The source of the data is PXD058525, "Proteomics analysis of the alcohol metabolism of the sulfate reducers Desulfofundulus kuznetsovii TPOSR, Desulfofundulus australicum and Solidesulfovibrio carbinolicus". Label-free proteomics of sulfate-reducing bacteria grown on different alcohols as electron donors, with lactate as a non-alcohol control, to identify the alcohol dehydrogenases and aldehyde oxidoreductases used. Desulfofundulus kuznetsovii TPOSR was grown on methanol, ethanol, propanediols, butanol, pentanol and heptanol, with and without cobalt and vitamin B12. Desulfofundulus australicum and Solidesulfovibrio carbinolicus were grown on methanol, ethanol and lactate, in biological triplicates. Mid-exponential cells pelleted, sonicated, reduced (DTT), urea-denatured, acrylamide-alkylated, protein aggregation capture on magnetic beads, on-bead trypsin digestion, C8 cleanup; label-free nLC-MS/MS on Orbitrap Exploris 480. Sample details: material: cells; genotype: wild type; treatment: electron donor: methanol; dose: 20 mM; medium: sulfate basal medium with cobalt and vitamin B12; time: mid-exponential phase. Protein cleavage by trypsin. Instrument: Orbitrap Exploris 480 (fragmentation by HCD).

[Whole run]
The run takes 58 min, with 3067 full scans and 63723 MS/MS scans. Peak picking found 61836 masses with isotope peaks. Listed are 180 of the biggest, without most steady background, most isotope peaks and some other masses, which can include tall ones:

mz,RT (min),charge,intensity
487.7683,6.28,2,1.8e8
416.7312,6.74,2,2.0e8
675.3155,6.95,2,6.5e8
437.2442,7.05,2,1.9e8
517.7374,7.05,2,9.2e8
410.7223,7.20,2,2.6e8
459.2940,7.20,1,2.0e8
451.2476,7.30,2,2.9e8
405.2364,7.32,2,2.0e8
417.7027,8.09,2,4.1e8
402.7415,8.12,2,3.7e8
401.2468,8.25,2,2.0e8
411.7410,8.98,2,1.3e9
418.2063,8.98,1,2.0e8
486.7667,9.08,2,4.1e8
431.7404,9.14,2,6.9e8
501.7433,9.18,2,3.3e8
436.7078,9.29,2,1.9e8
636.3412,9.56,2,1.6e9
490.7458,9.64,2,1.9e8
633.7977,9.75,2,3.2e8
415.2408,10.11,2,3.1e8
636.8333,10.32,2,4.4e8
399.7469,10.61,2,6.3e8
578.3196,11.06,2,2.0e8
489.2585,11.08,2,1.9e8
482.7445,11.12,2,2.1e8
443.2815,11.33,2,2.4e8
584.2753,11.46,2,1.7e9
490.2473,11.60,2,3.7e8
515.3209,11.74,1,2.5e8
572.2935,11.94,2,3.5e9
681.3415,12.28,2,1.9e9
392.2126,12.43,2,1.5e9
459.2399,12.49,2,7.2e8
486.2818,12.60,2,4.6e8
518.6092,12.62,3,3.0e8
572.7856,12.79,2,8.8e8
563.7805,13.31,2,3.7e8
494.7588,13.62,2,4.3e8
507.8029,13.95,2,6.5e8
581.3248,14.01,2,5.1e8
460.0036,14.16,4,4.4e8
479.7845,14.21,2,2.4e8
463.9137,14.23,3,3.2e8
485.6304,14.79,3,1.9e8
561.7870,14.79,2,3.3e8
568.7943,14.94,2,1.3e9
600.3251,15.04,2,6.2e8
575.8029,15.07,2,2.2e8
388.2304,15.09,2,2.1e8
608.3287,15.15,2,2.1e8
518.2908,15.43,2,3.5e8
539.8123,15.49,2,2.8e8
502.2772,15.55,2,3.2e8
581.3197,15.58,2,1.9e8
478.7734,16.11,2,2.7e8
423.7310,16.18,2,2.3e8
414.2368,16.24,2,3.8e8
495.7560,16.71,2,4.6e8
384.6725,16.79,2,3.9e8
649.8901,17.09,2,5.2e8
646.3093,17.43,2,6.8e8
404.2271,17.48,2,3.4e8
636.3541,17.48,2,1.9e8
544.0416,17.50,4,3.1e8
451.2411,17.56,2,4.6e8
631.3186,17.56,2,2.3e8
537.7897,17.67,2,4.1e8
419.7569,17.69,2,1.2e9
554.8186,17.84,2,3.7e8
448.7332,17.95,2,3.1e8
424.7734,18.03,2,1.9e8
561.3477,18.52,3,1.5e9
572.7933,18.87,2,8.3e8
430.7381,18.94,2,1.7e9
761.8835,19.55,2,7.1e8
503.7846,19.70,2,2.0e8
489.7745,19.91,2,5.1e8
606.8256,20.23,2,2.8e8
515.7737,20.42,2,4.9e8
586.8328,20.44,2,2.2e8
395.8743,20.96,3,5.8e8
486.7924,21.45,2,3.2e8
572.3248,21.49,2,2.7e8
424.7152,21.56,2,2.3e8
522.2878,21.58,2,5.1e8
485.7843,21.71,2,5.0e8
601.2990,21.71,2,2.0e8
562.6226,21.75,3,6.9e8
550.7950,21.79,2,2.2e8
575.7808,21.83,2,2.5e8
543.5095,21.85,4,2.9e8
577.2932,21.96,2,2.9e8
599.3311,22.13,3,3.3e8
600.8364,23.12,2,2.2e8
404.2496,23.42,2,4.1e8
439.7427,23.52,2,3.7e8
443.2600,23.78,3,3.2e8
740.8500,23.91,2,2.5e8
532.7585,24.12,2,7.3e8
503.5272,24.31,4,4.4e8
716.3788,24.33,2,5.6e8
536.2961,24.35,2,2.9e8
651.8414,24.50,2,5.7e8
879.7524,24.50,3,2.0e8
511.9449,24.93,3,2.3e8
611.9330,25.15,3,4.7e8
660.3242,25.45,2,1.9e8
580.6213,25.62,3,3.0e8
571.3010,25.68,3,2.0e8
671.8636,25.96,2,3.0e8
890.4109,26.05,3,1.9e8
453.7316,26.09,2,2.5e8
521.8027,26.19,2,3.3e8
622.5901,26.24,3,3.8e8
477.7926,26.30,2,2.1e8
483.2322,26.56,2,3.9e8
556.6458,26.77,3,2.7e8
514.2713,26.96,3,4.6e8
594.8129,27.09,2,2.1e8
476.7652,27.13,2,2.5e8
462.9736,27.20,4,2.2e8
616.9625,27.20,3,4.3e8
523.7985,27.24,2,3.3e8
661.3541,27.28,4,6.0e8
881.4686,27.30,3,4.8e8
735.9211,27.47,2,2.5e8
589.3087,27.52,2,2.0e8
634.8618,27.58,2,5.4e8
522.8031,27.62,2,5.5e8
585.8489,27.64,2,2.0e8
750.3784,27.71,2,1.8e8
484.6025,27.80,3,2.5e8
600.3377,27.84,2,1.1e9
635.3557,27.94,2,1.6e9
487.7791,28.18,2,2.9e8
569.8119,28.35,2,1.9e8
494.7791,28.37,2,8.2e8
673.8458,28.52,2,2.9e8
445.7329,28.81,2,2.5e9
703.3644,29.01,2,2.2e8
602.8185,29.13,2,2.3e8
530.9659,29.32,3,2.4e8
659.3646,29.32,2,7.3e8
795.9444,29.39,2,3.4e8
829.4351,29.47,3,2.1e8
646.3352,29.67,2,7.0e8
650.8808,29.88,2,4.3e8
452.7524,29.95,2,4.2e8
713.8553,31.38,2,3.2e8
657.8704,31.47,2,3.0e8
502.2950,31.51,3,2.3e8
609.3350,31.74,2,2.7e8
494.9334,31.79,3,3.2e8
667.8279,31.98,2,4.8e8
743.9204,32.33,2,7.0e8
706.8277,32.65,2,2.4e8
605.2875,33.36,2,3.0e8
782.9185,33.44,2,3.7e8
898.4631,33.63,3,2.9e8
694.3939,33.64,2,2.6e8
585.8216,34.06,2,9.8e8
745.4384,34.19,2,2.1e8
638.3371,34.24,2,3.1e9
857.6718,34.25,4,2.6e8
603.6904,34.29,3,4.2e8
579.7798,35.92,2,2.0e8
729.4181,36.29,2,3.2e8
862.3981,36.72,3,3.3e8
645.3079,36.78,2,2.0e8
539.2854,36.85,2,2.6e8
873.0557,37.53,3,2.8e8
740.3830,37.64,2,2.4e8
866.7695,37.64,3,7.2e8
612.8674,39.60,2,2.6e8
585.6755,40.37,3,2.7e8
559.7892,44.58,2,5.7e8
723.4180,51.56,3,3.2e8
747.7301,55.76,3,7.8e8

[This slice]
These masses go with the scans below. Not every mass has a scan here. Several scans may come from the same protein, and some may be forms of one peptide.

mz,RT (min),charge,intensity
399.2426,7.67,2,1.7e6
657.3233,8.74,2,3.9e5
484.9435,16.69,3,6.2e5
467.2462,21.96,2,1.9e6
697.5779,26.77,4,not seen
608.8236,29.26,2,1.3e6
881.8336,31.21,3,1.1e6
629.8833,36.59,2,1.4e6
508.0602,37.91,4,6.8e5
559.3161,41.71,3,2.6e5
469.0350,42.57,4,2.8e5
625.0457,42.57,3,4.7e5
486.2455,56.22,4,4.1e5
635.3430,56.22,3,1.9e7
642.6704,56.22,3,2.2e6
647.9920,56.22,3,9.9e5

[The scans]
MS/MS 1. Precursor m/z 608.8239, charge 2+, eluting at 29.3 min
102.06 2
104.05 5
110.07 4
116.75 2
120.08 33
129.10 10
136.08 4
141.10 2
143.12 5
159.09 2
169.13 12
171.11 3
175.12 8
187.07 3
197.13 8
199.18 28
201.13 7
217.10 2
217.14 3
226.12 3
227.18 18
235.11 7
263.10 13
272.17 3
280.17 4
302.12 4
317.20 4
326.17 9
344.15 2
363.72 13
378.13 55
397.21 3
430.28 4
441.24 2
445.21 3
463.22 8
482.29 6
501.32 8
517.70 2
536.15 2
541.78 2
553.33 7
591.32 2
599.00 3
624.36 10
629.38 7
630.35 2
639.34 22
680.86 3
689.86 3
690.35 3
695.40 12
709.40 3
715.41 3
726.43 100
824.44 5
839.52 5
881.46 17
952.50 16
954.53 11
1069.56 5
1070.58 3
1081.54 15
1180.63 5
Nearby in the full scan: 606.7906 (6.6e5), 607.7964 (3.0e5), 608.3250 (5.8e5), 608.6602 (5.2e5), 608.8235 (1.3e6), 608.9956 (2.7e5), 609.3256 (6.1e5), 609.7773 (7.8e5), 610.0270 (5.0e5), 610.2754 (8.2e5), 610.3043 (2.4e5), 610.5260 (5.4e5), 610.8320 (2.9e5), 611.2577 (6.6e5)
Peptide call: FDDLPQALAAR - firm
Fragment ions: 120.08 -> imm F; 175.12 -> y1; 226.12 -> internal PQ; 235.11 -> a2; 263.10 -> b2; 317.20 -> y3; 326.17 -> internal DLP; 344.15 -> internal DDL; 363.72 -> y7++; 378.13 -> b3; 430.28 -> y4; 501.32 -> y5; 629.38 -> y6; 709.40 -> y7-NH3; 726.43 -> y7; 839.52 -> y8; 954.53 -> y9; 1069.56 -> y10
Probable second peptide in the scan: LLMSTPVEAGEAAAGHIR/3 at m/z 608.32, with 227.18 -> b2; 482.29 -> y4; 553.33 -> y5; 624.36 -> y6; 695.40 -> y7; 824.44 -> y8; 881.46 -> y9; 952.50 -> y10; 1081.54 -> y11

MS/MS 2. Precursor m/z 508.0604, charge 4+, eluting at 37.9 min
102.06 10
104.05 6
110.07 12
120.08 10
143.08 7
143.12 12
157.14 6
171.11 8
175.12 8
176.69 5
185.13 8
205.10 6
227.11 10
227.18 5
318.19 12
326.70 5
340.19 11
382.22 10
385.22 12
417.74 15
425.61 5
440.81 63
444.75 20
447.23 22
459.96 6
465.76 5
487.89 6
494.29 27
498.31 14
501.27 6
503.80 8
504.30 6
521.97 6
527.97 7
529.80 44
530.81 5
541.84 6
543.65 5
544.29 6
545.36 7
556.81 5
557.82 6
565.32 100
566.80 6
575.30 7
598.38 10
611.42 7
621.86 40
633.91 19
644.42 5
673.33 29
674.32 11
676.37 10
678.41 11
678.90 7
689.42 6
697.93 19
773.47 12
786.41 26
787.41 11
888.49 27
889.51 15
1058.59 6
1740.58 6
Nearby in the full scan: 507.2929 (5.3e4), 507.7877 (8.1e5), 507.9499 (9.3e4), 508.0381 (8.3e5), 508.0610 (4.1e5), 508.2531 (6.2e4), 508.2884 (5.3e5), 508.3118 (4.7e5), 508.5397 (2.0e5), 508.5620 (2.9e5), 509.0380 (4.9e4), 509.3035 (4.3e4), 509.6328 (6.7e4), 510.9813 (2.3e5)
Peptide call: RLDLHQAISDLRPLLIR - firm
Fragment ions: 110.07 -> imm H; 175.12 -> y1; 318.19 -> b5++; 382.22 -> b6++; 385.22 -> b3; 417.74 -> b7++; 440.81 -> y7++; 465.76 -> b8-NH3++; 498.31 -> b4; 503.80 -> parent-NH3++++; 541.84 -> y9++; 543.65 -> b14+++; 566.80 -> b10-NH3++; 575.30 -> b10++; 598.38 -> y10++; 611.42 -> y5; 633.91 -> y11++; 689.42 -> y12-NH3++; 697.93 -> y12++

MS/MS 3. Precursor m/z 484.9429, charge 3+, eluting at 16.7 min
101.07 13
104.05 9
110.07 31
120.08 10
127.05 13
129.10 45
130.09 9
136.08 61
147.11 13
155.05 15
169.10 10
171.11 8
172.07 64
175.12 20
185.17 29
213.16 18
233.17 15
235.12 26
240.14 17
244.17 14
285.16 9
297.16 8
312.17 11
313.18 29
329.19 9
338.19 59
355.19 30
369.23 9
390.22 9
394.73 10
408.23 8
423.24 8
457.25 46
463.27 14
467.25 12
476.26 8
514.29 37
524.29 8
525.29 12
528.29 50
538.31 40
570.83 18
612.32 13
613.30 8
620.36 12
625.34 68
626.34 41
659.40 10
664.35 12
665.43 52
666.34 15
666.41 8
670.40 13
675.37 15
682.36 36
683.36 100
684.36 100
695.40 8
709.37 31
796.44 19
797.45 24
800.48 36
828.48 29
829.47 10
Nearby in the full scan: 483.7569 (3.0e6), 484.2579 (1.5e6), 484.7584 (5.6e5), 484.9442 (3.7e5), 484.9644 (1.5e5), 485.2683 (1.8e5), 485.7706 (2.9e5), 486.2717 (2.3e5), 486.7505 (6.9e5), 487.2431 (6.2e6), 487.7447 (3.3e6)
Peptide call: LLRPANYPAGAPGR - good
Fragment ions: 136.08 -> imm Y; 175.12 -> y1; 297.16 -> internal PAGA; 312.17 -> y3-NH3; 313.18 -> y7++; 329.19 -> y3; 457.25 -> y5; 463.27 -> b8++; 528.29 -> y6; 625.34 -> y7; 800.48 -> a7; 828.48 -> b7

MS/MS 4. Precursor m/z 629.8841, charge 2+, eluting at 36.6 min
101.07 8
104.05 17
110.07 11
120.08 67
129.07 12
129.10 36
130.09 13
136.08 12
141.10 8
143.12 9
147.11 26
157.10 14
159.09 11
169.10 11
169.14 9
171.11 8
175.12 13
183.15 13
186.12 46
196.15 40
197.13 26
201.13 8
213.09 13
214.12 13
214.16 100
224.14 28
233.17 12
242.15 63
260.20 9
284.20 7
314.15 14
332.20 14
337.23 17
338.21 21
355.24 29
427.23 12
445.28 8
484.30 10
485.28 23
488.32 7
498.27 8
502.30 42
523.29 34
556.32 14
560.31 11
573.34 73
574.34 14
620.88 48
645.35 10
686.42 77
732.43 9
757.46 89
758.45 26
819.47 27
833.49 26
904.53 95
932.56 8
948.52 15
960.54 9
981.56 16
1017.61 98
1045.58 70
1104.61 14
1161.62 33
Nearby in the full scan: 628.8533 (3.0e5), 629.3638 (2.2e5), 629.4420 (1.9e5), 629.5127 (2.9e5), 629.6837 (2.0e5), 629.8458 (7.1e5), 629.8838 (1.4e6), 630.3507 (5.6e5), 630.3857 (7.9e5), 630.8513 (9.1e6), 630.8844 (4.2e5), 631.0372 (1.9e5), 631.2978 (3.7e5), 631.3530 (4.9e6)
Peptide call: QILFALAGNAIK - firm
Fragment ions: 101.07 -> a1; 120.08 -> imm F; 129.07 -> internal AG; 129.10 -> y1-H2O; 130.09 -> y1-NH3; 147.11 -> y1; 214.16 -> a2; 224.14 -> b2-H2O; 242.15 -> b2; 260.20 -> y2; 314.15 -> internal AGNA; 332.20 -> internal LFA; 337.23 -> b3-H2O; 338.21 -> b3-NH3; 355.24 -> b3; 445.28 -> y4; 484.30 -> b4-H2O; 485.28 -> b4-NH3; 502.30 -> b4; 556.32 -> b5-NH3; 573.34 -> b5; 620.88 -> parent-H2O++; 686.42 -> b6; 757.46 -> b7; 904.53 -> y9; 981.56 -> b10-H2O; 1017.61 -> y10

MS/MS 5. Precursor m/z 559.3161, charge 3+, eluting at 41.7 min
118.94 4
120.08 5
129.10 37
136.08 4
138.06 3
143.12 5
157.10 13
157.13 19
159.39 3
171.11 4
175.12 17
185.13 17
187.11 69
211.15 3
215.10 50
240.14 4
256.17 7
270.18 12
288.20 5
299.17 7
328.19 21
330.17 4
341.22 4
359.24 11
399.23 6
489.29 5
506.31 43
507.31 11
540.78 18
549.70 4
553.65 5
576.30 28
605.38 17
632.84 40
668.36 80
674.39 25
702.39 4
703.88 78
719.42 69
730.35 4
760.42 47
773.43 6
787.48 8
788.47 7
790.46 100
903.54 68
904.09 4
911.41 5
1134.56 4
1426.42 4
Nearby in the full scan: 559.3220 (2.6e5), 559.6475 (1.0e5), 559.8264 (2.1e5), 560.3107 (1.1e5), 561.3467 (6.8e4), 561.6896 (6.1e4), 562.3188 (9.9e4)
Peptide call: GVLAALAGLYEETGRR - firm
Fragment ions: 129.10 -> a2; 136.08 -> imm Y; 157.10 -> b2; 175.12 -> y1; 256.17 -> internal LAA; 270.18 -> b3; 341.22 -> b4; 489.29 -> y4; 540.78 -> y9++; 576.30 -> y10++; 632.84 -> y11++; 668.36 -> y12++; 703.88 -> y13++; 730.35 -> y6-NH3; 760.42 -> y14++; 1134.56 -> y10-NH3

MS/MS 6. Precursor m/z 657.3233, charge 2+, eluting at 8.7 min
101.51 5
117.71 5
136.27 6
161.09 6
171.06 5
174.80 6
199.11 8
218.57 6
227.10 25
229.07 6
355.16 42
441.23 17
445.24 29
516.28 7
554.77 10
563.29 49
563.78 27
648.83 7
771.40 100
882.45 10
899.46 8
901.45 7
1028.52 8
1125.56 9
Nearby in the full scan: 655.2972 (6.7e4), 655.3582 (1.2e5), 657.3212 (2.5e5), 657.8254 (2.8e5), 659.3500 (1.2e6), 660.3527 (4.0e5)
Peptide call: TSPEQPASAPGGSK - good
Fragment ions: 161.09 -> a2; 199.11 -> internal PE-CO; 227.10 -> internal PE; 355.16 -> internal PEQ; 441.23 -> y10-H2O++; 445.24 -> y5; 516.28 -> y6; 554.77 -> y12-NH3++; 563.29 -> y12++; 771.40 -> y9; 882.45 -> y10-NH3; 899.46 -> y10; 1028.52 -> y11; 1125.56 -> y12

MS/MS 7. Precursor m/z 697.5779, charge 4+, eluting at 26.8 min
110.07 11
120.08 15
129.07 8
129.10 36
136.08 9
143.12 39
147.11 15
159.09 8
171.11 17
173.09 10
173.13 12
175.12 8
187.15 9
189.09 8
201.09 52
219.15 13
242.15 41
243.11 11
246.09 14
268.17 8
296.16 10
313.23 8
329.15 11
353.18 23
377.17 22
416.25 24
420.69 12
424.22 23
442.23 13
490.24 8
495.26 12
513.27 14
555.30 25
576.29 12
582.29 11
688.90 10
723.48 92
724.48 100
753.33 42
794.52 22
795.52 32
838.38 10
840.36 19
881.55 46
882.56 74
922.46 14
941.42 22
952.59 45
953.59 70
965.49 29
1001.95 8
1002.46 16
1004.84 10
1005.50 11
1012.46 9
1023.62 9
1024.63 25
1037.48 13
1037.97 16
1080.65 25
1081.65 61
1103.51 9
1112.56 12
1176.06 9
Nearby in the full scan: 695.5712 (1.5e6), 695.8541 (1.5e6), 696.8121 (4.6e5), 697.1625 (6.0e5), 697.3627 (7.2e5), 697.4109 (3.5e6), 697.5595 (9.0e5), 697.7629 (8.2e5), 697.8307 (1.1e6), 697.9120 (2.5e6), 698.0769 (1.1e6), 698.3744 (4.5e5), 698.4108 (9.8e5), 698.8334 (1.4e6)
Peptide call: AGLVGANMADIVHPDDQAATSPDDNHR - good
Fragment ions: 110.07 -> imm H; 129.07 -> b2; 175.12 -> y1; 242.15 -> b3; 377.17 -> y6++; 420.69 -> y7++; 753.33 -> y6; 840.36 -> y7; 941.42 -> y8; 1001.95 -> y18++; 1002.46 -> y18++ iso1; 1012.46 -> y9; 1037.48 -> y19++; 1112.56 -> b12
Probable second peptide in the scan: EALGAASAPPVALVK/2 at m/z 697.41, with 147.11 -> y1; 201.09 -> b2; 442.23 -> b5; 513.27 -> b6; 723.48 -> y7; 794.52 -> y8; 881.55 -> y9; 952.59 -> y10; 1023.62 -> y11; 1080.65 -> y12

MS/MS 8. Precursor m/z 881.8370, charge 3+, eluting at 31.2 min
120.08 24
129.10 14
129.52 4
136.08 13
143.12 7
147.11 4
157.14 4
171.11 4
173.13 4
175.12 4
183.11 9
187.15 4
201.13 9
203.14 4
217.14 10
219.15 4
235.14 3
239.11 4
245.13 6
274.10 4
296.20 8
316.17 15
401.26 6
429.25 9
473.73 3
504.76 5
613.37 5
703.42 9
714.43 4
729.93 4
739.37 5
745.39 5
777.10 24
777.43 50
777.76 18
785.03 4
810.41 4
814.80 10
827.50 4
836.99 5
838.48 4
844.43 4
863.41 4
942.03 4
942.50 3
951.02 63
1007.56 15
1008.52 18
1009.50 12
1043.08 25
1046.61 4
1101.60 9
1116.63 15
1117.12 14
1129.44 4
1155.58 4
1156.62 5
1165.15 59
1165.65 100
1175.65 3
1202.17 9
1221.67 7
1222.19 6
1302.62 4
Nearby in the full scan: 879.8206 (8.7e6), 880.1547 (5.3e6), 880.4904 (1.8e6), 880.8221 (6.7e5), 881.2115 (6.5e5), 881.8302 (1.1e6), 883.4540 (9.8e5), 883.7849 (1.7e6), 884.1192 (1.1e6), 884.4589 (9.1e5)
Peptide call: VTLPFALPESEPARPVREPAPLAGK picked at isotope +1 - good
Fragment ions: 120.08 -> imm F; 129.10 -> y1-H2O; 147.11 -> y1; 173.13 -> a2; 183.11 -> b2-H2O; 201.13 -> b2; 296.20 -> b3-H2O; 316.17 -> internal PFA; 429.25 -> internal LPFA; 729.93 -> y14++; 777.10 -> y22+++; 777.43 -> y22+++ iso1; 814.80 -> y23+++; 942.03 -> y18-H2O++; 942.50 -> y18-NH3++; 951.02 -> y18++; 1007.56 -> y19++; 1043.08 -> y20++; 1116.63 -> y21++; 1156.62 -> y22-NH3++; 1165.15 -> y22++; 1165.65 -> y22++ iso1; 1175.65 -> b22-H2O++; 1221.67 -> y23++

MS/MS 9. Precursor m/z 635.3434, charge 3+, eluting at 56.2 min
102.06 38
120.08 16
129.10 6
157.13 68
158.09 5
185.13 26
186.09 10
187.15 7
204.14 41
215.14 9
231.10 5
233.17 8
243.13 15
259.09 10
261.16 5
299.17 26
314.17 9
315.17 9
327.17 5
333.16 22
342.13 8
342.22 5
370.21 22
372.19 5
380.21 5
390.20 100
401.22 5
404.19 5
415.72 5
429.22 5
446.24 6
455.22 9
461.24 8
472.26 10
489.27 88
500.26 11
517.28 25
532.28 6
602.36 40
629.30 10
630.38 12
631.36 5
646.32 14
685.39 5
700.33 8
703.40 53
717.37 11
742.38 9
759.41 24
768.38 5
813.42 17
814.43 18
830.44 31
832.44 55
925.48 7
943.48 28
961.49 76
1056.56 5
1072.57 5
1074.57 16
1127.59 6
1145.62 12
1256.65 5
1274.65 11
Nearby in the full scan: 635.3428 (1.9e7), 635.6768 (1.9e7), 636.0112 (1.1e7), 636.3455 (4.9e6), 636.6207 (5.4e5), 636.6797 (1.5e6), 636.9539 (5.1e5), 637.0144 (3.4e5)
Peptide call: ALNAFIEAIEETLVGEGK - firm
Fragment ions: 102.06 -> imm E; 120.08 -> imm F; 129.10 -> y1-H2O; 157.13 -> a2; 158.09 -> internal NA-CO; 185.13 -> b2; 186.09 -> internal NA; 187.15 -> internal TL-CO; 204.14 -> y2; 215.14 -> internal TL; 231.10 -> internal ET; 233.17 -> internal FI-CO; 243.13 -> internal IE; 259.09 -> internal EE; 261.16 -> internal FI; 299.17 -> b3; 314.17 -> internal IEA; 315.17 -> y3-H2O; 333.16 -> internal NAF; 342.22 -> a4; 370.21 -> b4; 372.19 -> y4-H2O; 390.20 -> y4; 446.24 -> internal LNAF; 461.24 -> internal AFIE; 489.27 -> y5; 500.26 -> b5-NH3; 517.28 -> b5; 602.36 -> y6; 685.39 -> y7-H2O; 703.40 -> y7; 742.38 -> b7-NH3; 759.41 -> b7; 813.42 -> b8-NH3; 814.43 -> y8-H2O; 830.44 -> b8; 832.44 -> y8; 943.48 -> y9-H2O; 961.49 -> y9; 1056.56 -> y10-H2O; 1072.57 -> b10; 1074.57 -> y10; 1127.59 -> y11-H2O; 1256.65 -> y12-H2O; 1274.65 -> y12

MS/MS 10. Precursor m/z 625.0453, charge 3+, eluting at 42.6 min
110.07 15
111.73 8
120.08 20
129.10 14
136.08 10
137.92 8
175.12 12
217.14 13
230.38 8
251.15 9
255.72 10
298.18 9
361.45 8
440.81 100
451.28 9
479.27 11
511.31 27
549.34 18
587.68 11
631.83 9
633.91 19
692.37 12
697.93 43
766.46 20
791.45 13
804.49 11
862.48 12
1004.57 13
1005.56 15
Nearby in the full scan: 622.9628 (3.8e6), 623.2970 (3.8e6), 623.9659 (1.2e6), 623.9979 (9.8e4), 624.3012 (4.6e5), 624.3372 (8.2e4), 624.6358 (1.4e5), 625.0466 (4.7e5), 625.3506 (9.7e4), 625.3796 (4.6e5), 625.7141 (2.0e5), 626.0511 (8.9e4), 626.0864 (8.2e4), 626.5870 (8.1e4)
Relative to scan 2, this peptide measures about 156.10 Da lighter. Recurring here: scan 2's y1, y7++, y11++ and y12++.
Peptide call: LDLHQAISDLRPLLIR - good
Fragment ions: 110.07 -> imm H; 175.12 -> y1; 251.15 -> internal LH; 440.81 -> y7++; 479.27 -> b4; 511.31 -> y13+++; 633.91 -> y11++; 697.93 -> y12++; 766.46 -> y13++; 791.45 -> b7

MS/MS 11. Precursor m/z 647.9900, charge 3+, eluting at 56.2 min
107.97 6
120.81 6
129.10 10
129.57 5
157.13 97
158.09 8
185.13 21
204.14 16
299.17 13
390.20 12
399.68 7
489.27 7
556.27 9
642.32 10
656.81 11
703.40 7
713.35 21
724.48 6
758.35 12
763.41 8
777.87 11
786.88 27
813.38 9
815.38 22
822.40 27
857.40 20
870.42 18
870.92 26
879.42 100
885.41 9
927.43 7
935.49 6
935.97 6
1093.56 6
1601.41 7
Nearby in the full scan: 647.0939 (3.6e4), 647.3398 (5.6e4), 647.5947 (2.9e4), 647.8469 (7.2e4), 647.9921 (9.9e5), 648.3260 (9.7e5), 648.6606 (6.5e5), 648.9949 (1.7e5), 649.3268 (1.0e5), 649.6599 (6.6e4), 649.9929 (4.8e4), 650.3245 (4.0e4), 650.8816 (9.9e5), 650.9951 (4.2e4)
Compared with scan 9, this peptide measures about 37.94 Da heavier. Shared peaks include that scan's b2, b3, y2, y4, y5 and y7.
Peptide call: ALNAFIEAIEETLVGEGK plus a calcium ion in place of two protons (+37.947 Da), site not determined - good
Fragment ions: 129.10 -> y1-H2O; 157.13 -> a2; 185.13 -> b2; 204.14 -> y2; 299.17 -> b3; 390.20 -> y4; 489.27 -> y5; 642.32 -> parent-NH3+++; 656.81 -> y12++; 703.40 -> y7; 713.35 -> y13++; 777.87 -> y14-H2O++; 786.88 -> y14++; 813.38 -> y15-H2O++; 822.40 -> y15++; 870.42 -> y16-H2O++; 870.92 -> y16-NH3++; 879.42 -> y16++; 935.97 -> y17++

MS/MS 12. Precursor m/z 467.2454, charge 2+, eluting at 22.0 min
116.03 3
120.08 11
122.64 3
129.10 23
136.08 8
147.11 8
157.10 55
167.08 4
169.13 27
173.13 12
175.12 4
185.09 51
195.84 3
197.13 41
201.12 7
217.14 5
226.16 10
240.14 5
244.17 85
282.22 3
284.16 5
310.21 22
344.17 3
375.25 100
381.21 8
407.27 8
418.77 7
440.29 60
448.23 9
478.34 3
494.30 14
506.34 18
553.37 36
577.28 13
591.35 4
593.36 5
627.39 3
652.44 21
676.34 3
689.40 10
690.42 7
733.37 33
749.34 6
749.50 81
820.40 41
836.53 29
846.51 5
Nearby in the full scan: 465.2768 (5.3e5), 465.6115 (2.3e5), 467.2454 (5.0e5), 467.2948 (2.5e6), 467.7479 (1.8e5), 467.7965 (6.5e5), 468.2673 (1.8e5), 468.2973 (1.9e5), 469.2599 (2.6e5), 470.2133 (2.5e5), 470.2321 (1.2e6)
Peptide call: LSGVESWR - good
Fragment ions: 173.13 -> a2; 175.12 -> y1; 201.12 -> b2; 240.14 -> b3-H2O; 344.17 -> y2-NH3; 448.23 -> y3; 577.28 -> y4; 733.37 -> y6; 820.40 -> y7
Probable second peptide in the scan: PSPVIPVPK/2 at m/z 467.29, with 147.11 -> y1; 185.09 -> b2; 244.17 -> y2; 381.21 -> b4; 440.29 -> y4; 494.30 -> b5; 553.37 -> y5; 591.35 -> b6; 652.44 -> y6; 690.42 -> b7; 749.50 -> y7; 836.53 -> y8

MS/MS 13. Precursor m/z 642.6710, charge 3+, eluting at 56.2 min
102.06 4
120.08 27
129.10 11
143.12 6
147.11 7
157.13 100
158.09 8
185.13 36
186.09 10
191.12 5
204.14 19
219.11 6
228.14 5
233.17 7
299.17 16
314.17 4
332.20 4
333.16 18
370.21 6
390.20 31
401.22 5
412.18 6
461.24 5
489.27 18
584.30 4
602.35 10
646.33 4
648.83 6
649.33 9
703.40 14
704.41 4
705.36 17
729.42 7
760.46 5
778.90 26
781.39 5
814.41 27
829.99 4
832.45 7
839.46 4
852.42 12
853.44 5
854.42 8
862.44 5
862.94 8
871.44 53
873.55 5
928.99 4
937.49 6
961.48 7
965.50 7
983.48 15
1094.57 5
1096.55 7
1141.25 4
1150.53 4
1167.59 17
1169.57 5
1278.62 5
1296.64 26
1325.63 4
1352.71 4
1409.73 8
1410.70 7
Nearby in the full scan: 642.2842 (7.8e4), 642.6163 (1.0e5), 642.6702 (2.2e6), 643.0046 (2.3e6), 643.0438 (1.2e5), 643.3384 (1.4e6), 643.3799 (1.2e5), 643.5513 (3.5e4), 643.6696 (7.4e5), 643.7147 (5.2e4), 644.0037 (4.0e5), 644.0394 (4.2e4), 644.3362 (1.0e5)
Against scan 9, this peptide measures about 21.98 Da heavier. Shared peaks include that scan's b3, b4, y2, y4, y5, y6, y7 and y8. Moved by the same mass: scan 9's b10 to 1094.57, y9 to 983.48, y10 to 1096.55, y12 to 1296.64.
Peptide call: ALNAFIEAIEETLVGEGK with a sodium ion in place of a proton (+21.982 Da) (unlocalised) - good
Fragment ions: 102.06 -> imm E; 120.08 -> imm F; 129.10 -> y1-H2O; 147.11 -> y1; 157.13 -> a2; 158.09 -> internal NA-CO; 185.13 -> b2; 186.09 -> internal NA; 191.12 -> internal AF-CO; 204.14 -> y2; 219.11 -> internal AF; 228.14 -> internal LN; 299.17 -> b3; 314.17 -> internal IEA; 332.20 -> internal AFI; 333.16 -> internal NAF; 370.21 -> b4; 390.20 -> y4; 461.24 -> internal AFIE; 489.27 -> y5; 584.30 -> y11++; 602.35 -> y6; 648.83 -> y12++; 703.40 -> y7; 705.36 -> y13++; 778.90 -> y14++; 814.41 -> y15++; 832.45 -> y8; 862.44 -> y16-H2O++; 862.94 -> y16-NH3++; 871.44 -> y16++; 983.48 -> y9; 1094.57 -> b10; 1096.55 -> y10; 1167.59 -> y11; 1278.62 -> y12-H2O; 1296.64 -> y12; 1409.73 -> y13

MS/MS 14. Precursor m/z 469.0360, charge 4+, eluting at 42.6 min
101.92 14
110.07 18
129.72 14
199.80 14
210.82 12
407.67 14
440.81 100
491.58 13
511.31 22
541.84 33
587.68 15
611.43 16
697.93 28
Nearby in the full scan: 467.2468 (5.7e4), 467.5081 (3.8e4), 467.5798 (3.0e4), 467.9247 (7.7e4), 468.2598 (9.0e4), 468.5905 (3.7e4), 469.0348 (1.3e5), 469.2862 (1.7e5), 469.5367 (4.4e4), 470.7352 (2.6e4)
Same neutral mass as scan 10, at another charge and at about the same time. Shared peaks include scan 10's y7++, y12++ and y13+++.
Peptide call: LDLHQAISDLRPLLIR - good
Fragment ions: 110.07 -> imm H; 440.81 -> y7++; 511.31 -> y13+++; 541.84 -> y9++; 611.43 -> y5; 697.93 -> y12++

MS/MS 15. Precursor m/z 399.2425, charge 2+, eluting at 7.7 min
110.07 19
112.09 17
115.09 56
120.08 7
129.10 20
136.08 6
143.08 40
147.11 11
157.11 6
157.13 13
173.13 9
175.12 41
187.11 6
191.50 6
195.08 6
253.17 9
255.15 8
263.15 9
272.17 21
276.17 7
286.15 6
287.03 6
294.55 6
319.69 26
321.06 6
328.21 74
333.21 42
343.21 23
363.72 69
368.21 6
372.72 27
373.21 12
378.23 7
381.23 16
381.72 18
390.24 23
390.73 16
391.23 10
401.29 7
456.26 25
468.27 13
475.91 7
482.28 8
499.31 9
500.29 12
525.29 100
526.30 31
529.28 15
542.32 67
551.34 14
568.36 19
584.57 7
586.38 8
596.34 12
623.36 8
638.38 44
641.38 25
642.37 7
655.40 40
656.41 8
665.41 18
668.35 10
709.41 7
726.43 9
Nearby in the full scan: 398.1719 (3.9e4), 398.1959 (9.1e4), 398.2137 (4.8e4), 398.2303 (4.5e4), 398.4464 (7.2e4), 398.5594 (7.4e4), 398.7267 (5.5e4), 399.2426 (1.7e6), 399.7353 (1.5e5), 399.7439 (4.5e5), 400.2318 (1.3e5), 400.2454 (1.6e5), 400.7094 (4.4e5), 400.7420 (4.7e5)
Peptide call: AALGGRPR - fair
Fragment ions: 112.09 -> imm R-NH3; 115.09 -> a2; 143.08 -> b2; 157.11 -> y1-H2O; 175.12 -> y1; 255.15 -> y2-NH3; 263.15 -> y5-NH3++; 272.17 -> y2; 319.69 -> y6-NH3++; 328.21 -> y6++; 363.72 -> y7++; 390.24 -> parent-H2O++; 390.73 -> parent-NH3++; 468.27 -> y4-NH3; 525.29 -> y5-NH3; 542.32 -> y5; 623.36 -> b7; 638.38 -> y6-NH3; 655.40 -> y6; 709.41 -> y7-NH3; 726.43 -> y7

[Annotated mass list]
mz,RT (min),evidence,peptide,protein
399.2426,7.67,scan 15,AALGGRPR (uncertain),"histidine kinase (A0A4P6HQV4), if the peptide is right"
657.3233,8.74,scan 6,TSPEQPASAPGGSK,histidine kinase (A0A4P6HQV4)
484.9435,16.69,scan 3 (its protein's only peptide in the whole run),LLRPANYPAGAPGR,Metallophosphoesterase (A0A4P6HP29) (rests on one peptide)
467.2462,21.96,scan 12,LSGVESWR,Xylose isomerase (A0A4V0YR03)
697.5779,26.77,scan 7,AGLVGANMADIVHPDDQAATSPDDNHR,histidine kinase (A0A4P6HQV4)
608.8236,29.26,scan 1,FDDLPQALAAR,Xylose isomerase (A0A4V0YR03)
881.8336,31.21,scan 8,VTLPFALPESEPARPVREPAPLAGK picked at isotope +1,histidine kinase (A0A4P6HQV4)
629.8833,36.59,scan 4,QILFALAGNAIK,histidine kinase (A0A4P6HQV4)
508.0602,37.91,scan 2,RLDLHQAISDLRPLLIR,rnpA
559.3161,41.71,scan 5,GVLAALAGLYEETGRR,Xylose isomerase (A0A4V0YR03)
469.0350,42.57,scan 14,LDLHQAISDLRPLLIR,rnpA
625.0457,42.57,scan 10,LDLHQAISDLRPLLIR,rnpA
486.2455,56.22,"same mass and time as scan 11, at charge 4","ALNAFIEAIEETLVGEGK, carrying a calcium ion in place of two protons (+37.947 Da) at an undetermined site",HU family DNA-binding protein (A0A4P6HJW9)
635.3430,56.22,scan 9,ALNAFIEAIEETLVGEGK,HU family DNA-binding protein (A0A4P6HJW9)
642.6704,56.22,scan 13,ALNAFIEAIEETLVGEGK with a sodium ion in place of a proton (+21.982 Da) (unlocalised),HU family DNA-binding protein (A0A4P6HJW9)
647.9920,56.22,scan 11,ALNAFIEAIEETLVGEGK + a calcium ion in place of two protons (+37.947 Da) (site open),HU family DNA-binding protein (A0A4P6HJW9)

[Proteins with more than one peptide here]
- Scans 1, 5 and 12: 3 peptides of Xylose isomerase (C3Y92_13050, A0A4V0YR03, Solidesulfovibrio carbinolicus). These scans cover residues 151-166 and 275-293 of its 364 residues.
- Scans 2, 10 and 14: 2 peptides of Ribonuclease P protein component (rnpA, A0A4P6HTD7, Solidesulfovibrio carbinolicus). These scans cover residues 95-111 of its 131 residues.
- Scans 4, 6, 7 and 8: 4 peptides of histidine kinase (C3Y92_18910, A0A4P6HQV4, Solidesulfovibrio carbinolicus). These scans cover residues 2-15, 65-91, 278-289 and 380-404 of its 540 residues. Scan 15 may belong here too.